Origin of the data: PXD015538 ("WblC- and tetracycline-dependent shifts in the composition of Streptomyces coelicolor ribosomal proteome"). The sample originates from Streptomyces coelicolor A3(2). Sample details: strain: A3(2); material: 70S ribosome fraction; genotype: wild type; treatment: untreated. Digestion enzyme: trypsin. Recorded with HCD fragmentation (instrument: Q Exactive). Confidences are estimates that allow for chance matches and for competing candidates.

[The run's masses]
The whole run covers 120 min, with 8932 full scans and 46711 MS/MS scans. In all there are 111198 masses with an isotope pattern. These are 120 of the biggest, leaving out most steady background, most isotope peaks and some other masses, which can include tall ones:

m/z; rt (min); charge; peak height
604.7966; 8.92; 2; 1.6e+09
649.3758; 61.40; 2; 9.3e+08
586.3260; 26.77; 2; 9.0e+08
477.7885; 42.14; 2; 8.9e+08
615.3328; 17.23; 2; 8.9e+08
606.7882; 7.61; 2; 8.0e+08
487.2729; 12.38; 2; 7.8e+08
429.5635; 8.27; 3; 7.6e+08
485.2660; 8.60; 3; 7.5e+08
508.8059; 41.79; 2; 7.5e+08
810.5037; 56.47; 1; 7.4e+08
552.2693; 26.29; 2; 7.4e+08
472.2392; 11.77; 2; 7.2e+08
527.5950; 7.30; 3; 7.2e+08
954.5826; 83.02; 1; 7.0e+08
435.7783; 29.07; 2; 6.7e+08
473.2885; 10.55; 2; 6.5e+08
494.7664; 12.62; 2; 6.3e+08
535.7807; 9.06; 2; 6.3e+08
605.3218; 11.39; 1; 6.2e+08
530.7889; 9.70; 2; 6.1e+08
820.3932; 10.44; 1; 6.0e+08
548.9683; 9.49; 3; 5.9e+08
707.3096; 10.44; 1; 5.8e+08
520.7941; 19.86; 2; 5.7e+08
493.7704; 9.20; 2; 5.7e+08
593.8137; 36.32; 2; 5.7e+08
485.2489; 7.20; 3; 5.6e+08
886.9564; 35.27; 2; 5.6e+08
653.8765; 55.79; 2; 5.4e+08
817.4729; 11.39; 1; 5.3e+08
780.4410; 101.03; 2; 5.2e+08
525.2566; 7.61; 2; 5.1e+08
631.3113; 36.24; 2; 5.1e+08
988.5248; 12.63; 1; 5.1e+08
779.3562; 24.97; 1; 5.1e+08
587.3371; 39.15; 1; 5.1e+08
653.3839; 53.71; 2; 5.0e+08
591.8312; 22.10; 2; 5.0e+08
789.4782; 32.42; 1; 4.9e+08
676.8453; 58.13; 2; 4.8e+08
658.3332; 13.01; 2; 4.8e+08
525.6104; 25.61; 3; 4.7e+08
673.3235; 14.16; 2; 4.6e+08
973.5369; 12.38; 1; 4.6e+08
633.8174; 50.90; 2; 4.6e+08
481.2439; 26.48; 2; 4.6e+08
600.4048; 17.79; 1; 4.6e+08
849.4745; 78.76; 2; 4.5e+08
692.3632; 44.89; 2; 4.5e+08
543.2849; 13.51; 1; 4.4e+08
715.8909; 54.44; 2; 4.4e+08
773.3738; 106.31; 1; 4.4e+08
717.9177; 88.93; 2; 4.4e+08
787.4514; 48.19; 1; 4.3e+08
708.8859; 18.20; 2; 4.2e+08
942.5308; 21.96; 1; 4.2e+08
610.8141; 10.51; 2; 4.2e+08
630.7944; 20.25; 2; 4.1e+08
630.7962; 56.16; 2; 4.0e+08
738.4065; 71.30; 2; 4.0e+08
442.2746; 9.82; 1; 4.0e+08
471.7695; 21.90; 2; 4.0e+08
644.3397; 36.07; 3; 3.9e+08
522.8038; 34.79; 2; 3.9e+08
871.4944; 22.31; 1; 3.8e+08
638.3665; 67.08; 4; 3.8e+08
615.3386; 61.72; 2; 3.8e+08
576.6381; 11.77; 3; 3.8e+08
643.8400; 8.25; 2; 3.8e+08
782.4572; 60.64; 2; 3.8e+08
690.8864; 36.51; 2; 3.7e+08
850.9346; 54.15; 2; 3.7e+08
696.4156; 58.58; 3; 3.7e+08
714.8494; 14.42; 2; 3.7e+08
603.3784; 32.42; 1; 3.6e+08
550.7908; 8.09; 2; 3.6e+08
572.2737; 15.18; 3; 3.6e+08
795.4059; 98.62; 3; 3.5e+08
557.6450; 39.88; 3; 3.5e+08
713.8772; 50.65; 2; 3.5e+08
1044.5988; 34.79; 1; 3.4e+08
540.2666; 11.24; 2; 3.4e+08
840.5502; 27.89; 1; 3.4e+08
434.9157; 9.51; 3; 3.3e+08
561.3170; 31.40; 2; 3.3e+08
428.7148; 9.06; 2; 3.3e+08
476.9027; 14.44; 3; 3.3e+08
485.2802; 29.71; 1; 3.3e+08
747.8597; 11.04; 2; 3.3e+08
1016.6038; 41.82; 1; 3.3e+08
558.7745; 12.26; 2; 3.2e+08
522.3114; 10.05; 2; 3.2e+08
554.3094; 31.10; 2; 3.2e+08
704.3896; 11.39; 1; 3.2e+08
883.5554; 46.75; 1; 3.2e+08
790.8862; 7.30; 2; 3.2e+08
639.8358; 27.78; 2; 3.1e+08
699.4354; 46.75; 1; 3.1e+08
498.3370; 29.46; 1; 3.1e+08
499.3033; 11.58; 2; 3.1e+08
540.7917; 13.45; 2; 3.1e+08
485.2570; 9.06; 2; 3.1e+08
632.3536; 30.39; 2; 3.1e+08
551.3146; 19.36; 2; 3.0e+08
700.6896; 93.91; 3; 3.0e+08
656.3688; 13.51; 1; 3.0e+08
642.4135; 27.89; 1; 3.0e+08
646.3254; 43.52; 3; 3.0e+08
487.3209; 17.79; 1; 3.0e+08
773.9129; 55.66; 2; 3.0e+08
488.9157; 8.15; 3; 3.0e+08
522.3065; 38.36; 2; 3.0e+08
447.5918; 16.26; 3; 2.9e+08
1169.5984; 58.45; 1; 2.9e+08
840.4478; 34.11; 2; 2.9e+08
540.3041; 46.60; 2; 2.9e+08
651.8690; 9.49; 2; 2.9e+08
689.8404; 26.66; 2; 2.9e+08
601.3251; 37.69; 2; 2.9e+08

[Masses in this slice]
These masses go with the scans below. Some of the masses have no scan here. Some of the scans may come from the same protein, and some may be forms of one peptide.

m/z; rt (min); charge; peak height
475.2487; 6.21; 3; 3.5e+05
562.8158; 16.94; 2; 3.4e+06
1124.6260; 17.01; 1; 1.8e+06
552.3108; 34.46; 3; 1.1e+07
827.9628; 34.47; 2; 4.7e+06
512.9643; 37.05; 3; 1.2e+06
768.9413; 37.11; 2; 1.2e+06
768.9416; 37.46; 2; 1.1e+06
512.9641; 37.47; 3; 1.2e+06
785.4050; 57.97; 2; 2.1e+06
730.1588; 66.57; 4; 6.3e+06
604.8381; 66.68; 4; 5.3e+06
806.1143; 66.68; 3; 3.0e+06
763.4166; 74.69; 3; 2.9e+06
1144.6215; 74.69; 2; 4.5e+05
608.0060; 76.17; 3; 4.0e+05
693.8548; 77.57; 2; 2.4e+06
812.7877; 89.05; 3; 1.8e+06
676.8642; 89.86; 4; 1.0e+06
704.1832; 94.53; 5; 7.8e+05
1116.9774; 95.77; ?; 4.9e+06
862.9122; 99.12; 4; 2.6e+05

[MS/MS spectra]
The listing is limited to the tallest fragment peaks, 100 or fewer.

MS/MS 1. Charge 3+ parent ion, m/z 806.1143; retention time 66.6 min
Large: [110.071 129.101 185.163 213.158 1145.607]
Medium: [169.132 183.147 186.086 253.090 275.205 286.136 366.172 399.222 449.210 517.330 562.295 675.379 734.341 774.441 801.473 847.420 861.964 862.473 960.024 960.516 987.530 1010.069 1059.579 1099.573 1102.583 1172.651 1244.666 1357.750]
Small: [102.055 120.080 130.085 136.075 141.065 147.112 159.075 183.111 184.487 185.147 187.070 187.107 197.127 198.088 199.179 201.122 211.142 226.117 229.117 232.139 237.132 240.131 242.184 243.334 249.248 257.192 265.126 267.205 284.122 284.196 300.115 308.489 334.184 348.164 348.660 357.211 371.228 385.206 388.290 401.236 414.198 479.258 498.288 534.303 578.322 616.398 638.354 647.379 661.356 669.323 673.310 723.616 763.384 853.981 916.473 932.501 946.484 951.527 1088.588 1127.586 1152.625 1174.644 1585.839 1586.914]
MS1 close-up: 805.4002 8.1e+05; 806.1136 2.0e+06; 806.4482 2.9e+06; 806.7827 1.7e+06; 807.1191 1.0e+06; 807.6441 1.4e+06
Peak identities:
147.112 → y(1)
275.205 → y(2)
388.290 → y(3)
517.330 → y(4)
616.398 → y(5)
801.473 → y(7)
401.236 → y(7)^2+
987.530 → y(9)
1088.588 → y(10)
1145.607 → y(11)
1244.666 → y(12)
1357.750 → y(13)
1585.839 → y(15)
861.964 → y(16)^2+
960.024 → y(18)^2+
1102.583 → y(21)^2+
213.158 → b(2)
284.196 → b(3)
399.222 → b(4)
498.288 → b(5)
946.484 → b(9)
1059.579 → b(10)
1172.651 → b(11)
129.101 → y(1)-H2O
130.085 → y(1)-NH3
257.192 → y(2)-H2O
1127.586 → y(11)-H2O
951.527 → y(18)-NH3^2+
185.163 → a(2)
371.228 → a(4)
141.065 → GT-H2O internal
159.075 → GT internal
169.132 → VP-CO internal
186.086 → GQ internal
187.070 → AD internal
197.127 → VP internal
201.122 → DL-CO internal
229.117 → DL internal
237.132 → VH internal
242.184 → LK internal
253.090 → HD internal
286.136 → VAD internal
334.184 → PVH internal
366.172 → HDL internal
385.206 → VADV internal
449.210 → PVHD internal
479.258 → HDLL internal
562.295 → PVHDL internal
675.379 → PVHDLL internal
102.055 → E immonium
110.071 → H immonium
862.473 → y(16)^2+ 13C
Peptide: IVADVPVHDLLVGTGEGQVELKK - almost certain

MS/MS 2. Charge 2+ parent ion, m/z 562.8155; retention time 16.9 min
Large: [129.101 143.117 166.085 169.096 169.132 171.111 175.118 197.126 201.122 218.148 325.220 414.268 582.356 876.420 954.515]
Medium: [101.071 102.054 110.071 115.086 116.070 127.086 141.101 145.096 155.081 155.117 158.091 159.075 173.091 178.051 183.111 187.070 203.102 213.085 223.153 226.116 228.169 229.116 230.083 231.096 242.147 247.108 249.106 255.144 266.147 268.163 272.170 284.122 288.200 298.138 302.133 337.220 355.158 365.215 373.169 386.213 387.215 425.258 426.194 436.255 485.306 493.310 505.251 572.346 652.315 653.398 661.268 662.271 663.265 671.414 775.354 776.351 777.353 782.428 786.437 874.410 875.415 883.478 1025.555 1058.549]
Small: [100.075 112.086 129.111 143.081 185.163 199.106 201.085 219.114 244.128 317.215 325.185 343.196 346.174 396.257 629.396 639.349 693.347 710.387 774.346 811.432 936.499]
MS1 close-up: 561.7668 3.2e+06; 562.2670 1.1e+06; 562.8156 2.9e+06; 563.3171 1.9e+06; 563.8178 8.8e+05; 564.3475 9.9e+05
Peak identities:
218.148 → y(2)
317.215 → y(3)
414.268 → y(4)
485.306 → y(5)
582.356 → y(6)
653.398 → y(7)
782.428 → y(8)
883.478 → y(9)
954.515 → y(10)
1025.555 → y(11)
171.111 → b(2)
242.147 → b(3)
343.196 → b(4)
201.122 → y(2)-NH3
396.257 → y(4)-H2O
936.499 → y(10)-H2O
325.185 → b(4)-H2O
693.347 → b(8)-H2O
143.117 → a(2)
226.116 → AAT-H2O internal
244.128 → AAT internal
266.147 → PAP internal
268.163 → APV internal
284.122 → ATE-H2O internal
298.138 → EAP internal
302.133 → ATE internal
325.220 → PVK internal
365.215 → PAPV internal
373.169 → AATE internal
493.310 → PAPVK internal
102.054 → E immonium
Peptide: VAATEAPAPVKA - almost certain

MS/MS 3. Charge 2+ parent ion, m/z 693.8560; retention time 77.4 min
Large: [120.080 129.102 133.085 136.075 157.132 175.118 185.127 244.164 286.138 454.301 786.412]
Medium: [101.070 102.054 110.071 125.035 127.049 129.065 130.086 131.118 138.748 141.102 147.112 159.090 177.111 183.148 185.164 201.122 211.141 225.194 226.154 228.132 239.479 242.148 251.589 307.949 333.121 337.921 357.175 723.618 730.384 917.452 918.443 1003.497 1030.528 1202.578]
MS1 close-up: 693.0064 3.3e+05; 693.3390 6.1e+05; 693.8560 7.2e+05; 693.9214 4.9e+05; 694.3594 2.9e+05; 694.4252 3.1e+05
Peak identities:
147.112 → y(1)
244.164 → y(2)
454.301 → y(4)
786.412 → y(7)
917.452 → y(8)
1030.528 → y(9)
1202.578 → y(11)
185.127 → b(2)
242.148 → b(3)
357.175 → b(4)
129.102 → y(1)-H2O
130.086 → y(1)-NH3
226.154 → y(2)-H2O
157.132 → a(2)
183.148 → PL-CO internal
211.141 → PL internal
286.138 → LGD internal
333.121 → MSN internal
Peptide: ALGDLMSNMPLPK - almost certain

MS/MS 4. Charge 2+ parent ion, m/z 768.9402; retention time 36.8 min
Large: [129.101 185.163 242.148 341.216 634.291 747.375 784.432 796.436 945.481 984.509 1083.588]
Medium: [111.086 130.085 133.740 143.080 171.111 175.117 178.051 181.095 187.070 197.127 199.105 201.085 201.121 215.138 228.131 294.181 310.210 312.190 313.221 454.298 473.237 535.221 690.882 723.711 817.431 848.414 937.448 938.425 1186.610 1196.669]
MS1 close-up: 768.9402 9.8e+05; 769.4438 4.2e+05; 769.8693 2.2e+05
Peak identities:
784.432 → y(7)
984.509 → y(9)
1083.588 → y(10)
1196.669 → y(11)
242.148 → b(3)
341.216 → b(4)
454.298 → b(5)
129.101 → y(1)-H2O
130.085 → y(1)-NH3
313.221 → a(4)
Peptide: AGIVLVAEGNPNRVK - highly likely

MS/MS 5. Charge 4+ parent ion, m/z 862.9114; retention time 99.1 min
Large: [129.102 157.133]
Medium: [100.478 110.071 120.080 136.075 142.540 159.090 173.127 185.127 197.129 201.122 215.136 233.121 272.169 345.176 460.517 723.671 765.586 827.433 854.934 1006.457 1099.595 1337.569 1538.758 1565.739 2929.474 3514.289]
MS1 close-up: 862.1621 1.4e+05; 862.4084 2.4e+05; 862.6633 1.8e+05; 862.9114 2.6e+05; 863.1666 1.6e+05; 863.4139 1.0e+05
Peak identities: -
Peptide: unidentified

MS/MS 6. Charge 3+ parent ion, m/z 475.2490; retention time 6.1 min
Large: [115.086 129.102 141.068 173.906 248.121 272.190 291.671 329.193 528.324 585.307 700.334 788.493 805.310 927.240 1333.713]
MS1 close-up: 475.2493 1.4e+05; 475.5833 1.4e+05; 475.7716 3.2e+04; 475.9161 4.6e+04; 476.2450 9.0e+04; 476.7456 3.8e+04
Peak identities:
329.193 → y(3)
585.307 → y(6)
700.334 → y(7)
291.671 → b(5)^2+
Peptide: ARKEPAADAANPGR - highly likely

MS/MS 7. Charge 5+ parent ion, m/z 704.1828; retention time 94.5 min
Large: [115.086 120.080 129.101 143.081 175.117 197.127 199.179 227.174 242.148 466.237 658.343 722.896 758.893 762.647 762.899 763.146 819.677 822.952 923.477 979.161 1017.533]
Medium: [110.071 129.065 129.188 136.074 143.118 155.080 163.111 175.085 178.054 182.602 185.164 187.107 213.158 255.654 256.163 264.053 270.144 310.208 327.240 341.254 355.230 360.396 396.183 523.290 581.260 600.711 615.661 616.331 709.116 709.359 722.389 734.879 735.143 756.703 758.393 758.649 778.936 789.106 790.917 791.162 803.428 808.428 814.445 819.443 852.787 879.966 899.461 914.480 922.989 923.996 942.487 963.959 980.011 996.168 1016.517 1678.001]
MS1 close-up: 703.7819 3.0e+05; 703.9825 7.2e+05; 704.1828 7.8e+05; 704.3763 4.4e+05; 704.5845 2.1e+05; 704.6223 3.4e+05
Peak identities: -
Peptide: unknown

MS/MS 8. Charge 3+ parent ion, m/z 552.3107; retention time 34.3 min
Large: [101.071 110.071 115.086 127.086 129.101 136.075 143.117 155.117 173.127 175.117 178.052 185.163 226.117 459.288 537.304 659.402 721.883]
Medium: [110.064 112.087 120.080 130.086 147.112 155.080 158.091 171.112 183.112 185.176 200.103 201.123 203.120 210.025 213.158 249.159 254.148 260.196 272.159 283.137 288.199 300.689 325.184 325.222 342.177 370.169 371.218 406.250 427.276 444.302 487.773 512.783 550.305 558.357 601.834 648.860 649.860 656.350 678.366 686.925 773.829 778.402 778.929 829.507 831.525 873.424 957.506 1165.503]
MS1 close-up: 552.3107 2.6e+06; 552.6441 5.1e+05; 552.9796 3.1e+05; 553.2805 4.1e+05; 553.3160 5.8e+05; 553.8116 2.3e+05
Peak identities:
175.117 → y(1)
288.199 → y(2)
444.302 → y(3)
487.773 → y(8)^2+
537.304 → y(9)^2+
649.860 → y(11)^2+
678.366 → y(12)^2+
721.883 → y(13)^2+
213.158 → b(2)
158.091 → y(1)-NH3
427.276 → y(3)-NH3
656.350 → y(5)-NH3
957.506 → y(8)-NH3
185.163 → a(2)
283.137 → GPQ internal
325.184 → PQV internal
370.169 → SGPQ internal
101.071 → Q immonium
112.087 → R-NH3 immonium
Peptide: VLSGPQVTVTNDRLR - almost certain

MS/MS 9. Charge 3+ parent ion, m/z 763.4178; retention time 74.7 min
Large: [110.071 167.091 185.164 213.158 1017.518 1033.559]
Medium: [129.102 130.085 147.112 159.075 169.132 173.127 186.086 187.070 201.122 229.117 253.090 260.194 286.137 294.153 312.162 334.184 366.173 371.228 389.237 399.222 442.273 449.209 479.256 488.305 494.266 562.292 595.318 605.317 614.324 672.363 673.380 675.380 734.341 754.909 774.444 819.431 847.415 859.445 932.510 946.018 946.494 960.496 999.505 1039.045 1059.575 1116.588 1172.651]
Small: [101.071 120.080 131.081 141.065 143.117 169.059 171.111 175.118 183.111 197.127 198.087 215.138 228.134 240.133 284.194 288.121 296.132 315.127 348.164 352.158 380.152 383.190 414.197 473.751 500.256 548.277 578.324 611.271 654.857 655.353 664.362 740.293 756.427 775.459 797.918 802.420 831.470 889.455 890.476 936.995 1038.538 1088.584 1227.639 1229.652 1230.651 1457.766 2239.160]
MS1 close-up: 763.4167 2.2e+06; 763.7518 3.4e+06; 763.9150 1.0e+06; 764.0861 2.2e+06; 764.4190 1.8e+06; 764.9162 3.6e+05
Compared with scan 1, the neutral mass is about 128.09 Da lighter. Shared peaks include scan 1's b(2), b(3), b(4), b(9), b(10), b(11) and y(1). Moved by the same mass: scan 1's y(3) to 260.194 (y(2) here), y(4) to 389.237 (y(3) here), y(5) to 488.305 (y(4) here), y(7) to 673.380 (y(6) here), y(9) to 859.445 (y(8) here).
Peak identities:
147.112 → y(1)
260.194 → y(2)
389.237 → y(3)
488.305 → y(4)
673.380 → y(6)
802.420 → y(7)
859.445 → y(8)
960.496 → y(9)
1017.518 → y(10)
1116.588 → y(11)
1229.652 → y(12)
1457.766 → y(14)
797.918 → y(15)^2+
1038.538 → y(20)^2+
213.158 → b(2)
284.194 → b(3)
399.222 → b(4)
831.470 → b(8)
946.494 → b(9)
473.751 → b(9)^2+
1059.575 → b(10)
1172.651 → b(11)
129.102 → y(1)-H2O
130.085 → y(1)-NH3
371.228 → y(3)-H2O
999.505 → y(10)-H2O
500.256 → y(10)-H2O^2+
936.995 → y(18)-NH3^2+
185.164 → a(2)
131.081 → GT-CO internal
141.065 → GT-H2O internal
143.117 → VA-CO internal
159.075 → GT internal
169.132 → VP-CO internal
171.111 → VA internal
186.086 → GQ internal
187.070 → AD internal
197.127 → VP internal
201.122 → DL-CO internal
228.134 → QV internal
229.117 → DL internal
253.090 → HD internal
286.137 → VAD internal
315.127 → EGQ internal
334.184 → PVH internal
352.158 → VHD internal
366.173 → HDL internal
383.190 → ADVP internal
414.197 → EGQV internal
449.209 → PVHD internal
479.256 → HDLL internal
562.292 → PVHDL internal
675.380 → PVHDLL internal
101.071 → Q immonium
110.071 → H immonium
1039.045 → y(20)^2+ 13C
1230.651 → y(12) 13C
Peptide: IVADVPVHDLLVGTGEGQVELK - almost certain

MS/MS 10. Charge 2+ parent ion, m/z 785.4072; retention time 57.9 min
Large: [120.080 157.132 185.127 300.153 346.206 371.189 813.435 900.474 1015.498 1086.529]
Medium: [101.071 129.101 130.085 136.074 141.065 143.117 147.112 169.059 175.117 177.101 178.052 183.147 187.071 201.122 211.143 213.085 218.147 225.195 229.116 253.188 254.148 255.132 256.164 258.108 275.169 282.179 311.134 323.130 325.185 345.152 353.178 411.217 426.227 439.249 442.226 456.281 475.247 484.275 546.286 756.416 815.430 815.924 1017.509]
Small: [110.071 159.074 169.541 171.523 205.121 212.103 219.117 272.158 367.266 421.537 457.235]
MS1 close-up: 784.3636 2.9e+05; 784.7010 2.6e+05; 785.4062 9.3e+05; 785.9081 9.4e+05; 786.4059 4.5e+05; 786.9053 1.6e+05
Peak identities:
147.112 → y(1)
218.147 → y(2)
275.169 → y(3)
346.206 → y(4)
475.247 → y(5)
546.286 → y(6)
756.416 → y(8)
813.435 → y(9)
900.474 → y(10)
1015.498 → y(11)
1086.529 → y(12)
185.127 → b(2)
256.164 → b(3)
371.189 → b(4)
484.275 → b(5)
129.101 → y(1)-H2O
130.085 → y(1)-NH3
201.122 → y(2)-NH3
457.235 → y(5)-H2O
442.226 → y(10)-NH3^2+
353.178 → b(4)-H2O
157.132 → a(2)
456.281 → a(5)
159.074 → AD-CO internal
183.147 → PL-CO internal
187.071 → AD internal
211.143 → PL internal
229.116 → DL internal
258.108 → EAG internal
282.179 → PLA internal
300.153 → LAD internal
411.217 → PLAE internal
Peptide: ALADLADSGPLAEAGAK - almost certain

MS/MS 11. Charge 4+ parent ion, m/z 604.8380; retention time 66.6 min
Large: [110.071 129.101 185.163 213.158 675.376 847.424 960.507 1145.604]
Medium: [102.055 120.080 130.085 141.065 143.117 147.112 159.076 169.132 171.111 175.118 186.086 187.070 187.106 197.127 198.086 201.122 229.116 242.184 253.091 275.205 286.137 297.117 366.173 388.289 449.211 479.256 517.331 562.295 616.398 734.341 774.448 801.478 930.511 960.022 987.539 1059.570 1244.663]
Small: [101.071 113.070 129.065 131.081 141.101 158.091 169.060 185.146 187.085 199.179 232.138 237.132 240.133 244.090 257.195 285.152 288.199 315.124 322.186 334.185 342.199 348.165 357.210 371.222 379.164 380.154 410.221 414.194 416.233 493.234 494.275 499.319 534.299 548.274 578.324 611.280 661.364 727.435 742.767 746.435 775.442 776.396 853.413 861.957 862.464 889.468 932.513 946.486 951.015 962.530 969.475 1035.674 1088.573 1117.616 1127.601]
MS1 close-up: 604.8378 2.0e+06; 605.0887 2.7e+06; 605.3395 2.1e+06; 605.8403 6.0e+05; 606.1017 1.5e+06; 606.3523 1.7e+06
Same neutral mass as scan 1, at another charge and at about the same time. The peaks in common include that scan's y(5), y(7), y(9), y(10), y(11), y(12), y(16)^2+ and y(18)^2+.
Peak identities:
147.112 → y(1)
275.205 → y(2)
388.289 → y(3)
517.331 → y(4)
616.398 → y(5)
801.478 → y(7)
930.511 → y(8)
987.539 → y(9)
494.275 → y(9)^2+
1088.573 → y(10)
1145.604 → y(11)
1244.663 → y(12)
861.957 → y(16)^2+
960.022 → y(18)^2+
213.158 → b(2)
416.233 → b(8)^2+
946.486 → b(9)
1059.570 → b(10)
129.101 → y(1)-H2O
130.085 → y(1)-NH3
257.195 → y(2)-H2O
499.319 → y(4)-H2O
727.435 → y(6)-NH3
1127.601 → y(11)-H2O
951.015 → y(18)-H2O^2+
185.163 → a(2)
244.090 → GEG internal
285.152 → GQV internal
286.137 → VAD internal
334.185 → PVH internal
342.199 → DLL internal
366.173 → HDL internal
414.194 → EGQV internal
449.211 → PVHD internal
479.256 → HDLL internal
562.295 → PVHDL internal
675.376 → PVHDLL internal
101.071 → Q immonium
102.055 → E immonium
110.071 → H immonium
862.464 → y(16)^2+ 13C
Peptide: IVADVPVHDLLVGTGEGQVELKK - almost certain

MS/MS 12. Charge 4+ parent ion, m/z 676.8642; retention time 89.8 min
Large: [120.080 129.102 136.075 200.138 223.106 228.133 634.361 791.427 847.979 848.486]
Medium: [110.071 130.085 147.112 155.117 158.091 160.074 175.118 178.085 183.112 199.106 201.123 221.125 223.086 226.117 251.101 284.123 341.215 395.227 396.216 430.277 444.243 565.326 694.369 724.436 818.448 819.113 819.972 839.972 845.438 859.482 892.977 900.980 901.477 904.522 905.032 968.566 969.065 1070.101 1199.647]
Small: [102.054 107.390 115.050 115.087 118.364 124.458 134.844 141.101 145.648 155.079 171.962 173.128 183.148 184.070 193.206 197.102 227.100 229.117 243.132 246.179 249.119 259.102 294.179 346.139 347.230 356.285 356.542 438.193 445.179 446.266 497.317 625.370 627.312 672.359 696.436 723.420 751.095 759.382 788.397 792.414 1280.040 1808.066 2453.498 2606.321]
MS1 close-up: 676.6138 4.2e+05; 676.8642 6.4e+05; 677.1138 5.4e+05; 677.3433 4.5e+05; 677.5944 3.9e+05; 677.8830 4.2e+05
Peak identities:
175.118 → y(1)
430.277 → y(4)
634.361 → y(6)
859.482 → y(8)
847.979 → y(16)^2+
1808.066 → y(17)
904.522 → y(17)^2+
968.566 → y(18)^2+
751.095 → y(21)^3+
818.448 → y(23)^3+
251.101 → b(2)
158.091 → y(1)-NH3
223.106 → a(2)
672.359 → p-NH3^4+
228.133 → IGG internal
341.215 → IGGL internal
444.243 → ISDK internal
102.054 → E immonium
120.080 → F immonium
136.075 → Y immonium
848.486 → y(16)^2+ 13C
969.065 → y(18)^2+ 13C
Peptide: SYSDISDKIGGLLRPELPQGFVGVR isolated at M+1 - highly likely

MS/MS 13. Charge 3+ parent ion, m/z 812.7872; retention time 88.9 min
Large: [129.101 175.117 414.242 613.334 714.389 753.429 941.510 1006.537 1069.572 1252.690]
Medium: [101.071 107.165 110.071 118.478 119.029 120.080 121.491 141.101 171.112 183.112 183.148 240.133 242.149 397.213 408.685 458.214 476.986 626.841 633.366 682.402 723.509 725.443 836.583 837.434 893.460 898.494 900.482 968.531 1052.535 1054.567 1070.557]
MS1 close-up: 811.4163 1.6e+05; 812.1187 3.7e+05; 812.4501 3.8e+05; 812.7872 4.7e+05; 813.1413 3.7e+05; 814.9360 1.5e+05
Peak identities:
175.117 → y(1)
414.242 → y(4)
613.334 → y(6)
714.389 → y(7)
941.510 → y(10)
1069.572 → y(11)
171.112 → b(2)
753.429 → b(7)
900.482 → b(8)
1252.690 → b(12)
626.841 → b(12)^2+
397.213 → y(4)-NH3
1052.535 → y(11)-NH3
240.133 → PAA internal
242.149 → IQ internal
682.402 → PRFPLA internal
101.071 → Q immonium
120.080 → F immonium
Peptide: LGLTDPRFPLAAIQGAVTAQPAAR isolated at M+2 - highly likely

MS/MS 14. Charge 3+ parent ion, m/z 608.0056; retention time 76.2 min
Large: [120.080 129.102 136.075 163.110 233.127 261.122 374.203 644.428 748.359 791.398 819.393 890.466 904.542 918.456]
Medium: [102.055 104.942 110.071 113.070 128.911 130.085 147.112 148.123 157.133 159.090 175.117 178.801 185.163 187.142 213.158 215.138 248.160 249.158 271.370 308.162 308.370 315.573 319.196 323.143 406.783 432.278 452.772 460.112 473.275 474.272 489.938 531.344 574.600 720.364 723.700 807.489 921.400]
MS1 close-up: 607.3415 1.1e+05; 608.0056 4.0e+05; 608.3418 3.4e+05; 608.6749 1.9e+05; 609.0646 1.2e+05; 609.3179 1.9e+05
Peak identities:
147.112 → y(1)
248.160 → y(2)
319.196 → y(3)
432.278 → y(4)
531.344 → y(5)
644.428 → y(6)
807.489 → y(7)
904.542 → y(8)
452.772 → y(8)^2+
748.359 → b(6)
819.393 → b(7)
918.456 → b(8)
129.102 → y(1)-H2O
130.085 → y(1)-NH3
157.133 → a(2)
720.364 → a(6)
791.398 → a(7)
890.466 → a(8)
185.163 → LV-CO internal
213.158 → LV internal
233.127 → PY-CO internal
261.122 → PY internal
374.203 → PYL internal
473.275 → VPYL internal
102.055 → E immonium
136.075 → Y immonium
Peptide: AIRDYEAVPYLVLATK - almost certain

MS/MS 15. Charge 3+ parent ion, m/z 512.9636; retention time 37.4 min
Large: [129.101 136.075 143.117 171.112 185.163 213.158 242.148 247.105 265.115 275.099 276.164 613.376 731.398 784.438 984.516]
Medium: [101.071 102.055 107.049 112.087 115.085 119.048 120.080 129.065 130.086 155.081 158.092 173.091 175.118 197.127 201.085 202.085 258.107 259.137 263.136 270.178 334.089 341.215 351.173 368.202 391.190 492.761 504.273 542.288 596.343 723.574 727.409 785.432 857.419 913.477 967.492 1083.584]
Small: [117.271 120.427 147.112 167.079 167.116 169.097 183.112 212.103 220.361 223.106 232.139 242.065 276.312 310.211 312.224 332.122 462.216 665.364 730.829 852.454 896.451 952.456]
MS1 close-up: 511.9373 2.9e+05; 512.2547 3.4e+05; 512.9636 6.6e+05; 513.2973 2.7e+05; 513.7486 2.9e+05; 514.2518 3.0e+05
Same neutral mass as scan 4, in a different charge state. The peaks in common include scan 4's b(3), b(4), y(7), y(9) and y(10).
Peak identities:
147.112 → y(1)
613.376 → y(5)
727.409 → y(6)
784.438 → y(7)
913.477 → y(8)
984.516 → y(9)
492.761 → y(9)^2+
1083.584 → y(10)
129.065 → b(2)
242.148 → b(3)
341.215 → b(4)
129.101 → y(1)-H2O
130.086 → y(1)-NH3
596.343 → y(5)-NH3
896.451 → y(8)-NH3
967.492 → y(9)-NH3
101.071 → a(2)
258.107 → AEG internal
270.178 → GIV internal
312.224 → VLV internal
368.202 → PNR internal
102.055 → E immonium
112.087 → R-NH3 immonium
Peptide: AGIVLVAEGNPNRVK - almost certain

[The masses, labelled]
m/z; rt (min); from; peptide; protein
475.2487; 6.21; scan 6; ARKEPAADAANPGR; Integral membrane protein (Q9S2P0)
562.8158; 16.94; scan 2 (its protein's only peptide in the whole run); VAATEAPAPVKA; Membrane protein (Q7AKG6) (rests on one peptide)
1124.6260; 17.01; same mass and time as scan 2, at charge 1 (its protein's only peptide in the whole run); VAATEAPAPVKA; Membrane protein (Q7AKG6) (rests on one peptide)
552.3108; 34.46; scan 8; VLSGPQVTVTNDRLR; Integral membrane protein (Q9S2P0)
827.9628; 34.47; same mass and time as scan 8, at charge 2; VLSGPQVTVTNDRLR; Integral membrane protein (Q9S2P0)
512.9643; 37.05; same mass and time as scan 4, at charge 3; AGIVLVAEGNPNRVK; Integral membrane protein (Q9S2P0)
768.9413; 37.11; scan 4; AGIVLVAEGNPNRVK; Integral membrane protein (Q9S2P0)
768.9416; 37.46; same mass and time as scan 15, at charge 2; AGIVLVAEGNPNRVK; Integral membrane protein (Q9S2P0)
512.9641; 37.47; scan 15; AGIVLVAEGNPNRVK; Integral membrane protein (Q9S2P0)
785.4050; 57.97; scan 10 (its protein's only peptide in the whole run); ALADLADSGPLAEAGAK; Integral membrane transferase (Q8CJL9) (rests on one peptide)
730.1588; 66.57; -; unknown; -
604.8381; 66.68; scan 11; IVADVPVHDLLVGTGEGQVELKK; Integral membrane protein (Q9S2P0)
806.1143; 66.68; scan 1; IVADVPVHDLLVGTGEGQVELKK; Integral membrane protein (Q9S2P0)
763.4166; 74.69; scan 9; IVADVPVHDLLVGTGEGQVELK; Integral membrane protein (Q9S2P0)
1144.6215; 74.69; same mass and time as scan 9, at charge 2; IVADVPVHDLLVGTGEGQVELK; Integral membrane protein (Q9S2P0)
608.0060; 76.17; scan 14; AIRDYEAVPYLVLATK; gyrA
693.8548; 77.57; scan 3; ALGDLMSNMPLPK; Integral membrane protein (Q9S2P0)
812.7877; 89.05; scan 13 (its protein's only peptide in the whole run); LGLTDPRFPLAAIQGAVTAQPAAR isolated at M+2; Integral membrane transferase (Q8CJL9) (rests on one peptide)
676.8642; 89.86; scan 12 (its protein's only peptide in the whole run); SYSDISDKIGGLLRPELPQGFVGVR isolated at M+1; Decarboxylase SCD69.10 (Q9KYP3) (rests on one peptide)
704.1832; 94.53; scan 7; unknown; -
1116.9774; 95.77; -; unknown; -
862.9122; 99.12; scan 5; unknown; -

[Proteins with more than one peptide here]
- Scans 1, 3, 4, 6, 8, 9, 11 and 15: 6 peptides of Integral membrane protein (SCO2196, Q9S2P0). These scans cover residues 2-15, 129-143, 156-178 and 189-216 of its 234 residues.
- Scans 10 and 13: 2 peptides of Integral membrane transferase (SCO6752, Q8CJL9). These scans cover residues 65-88 and 399-415 of its 605 residues.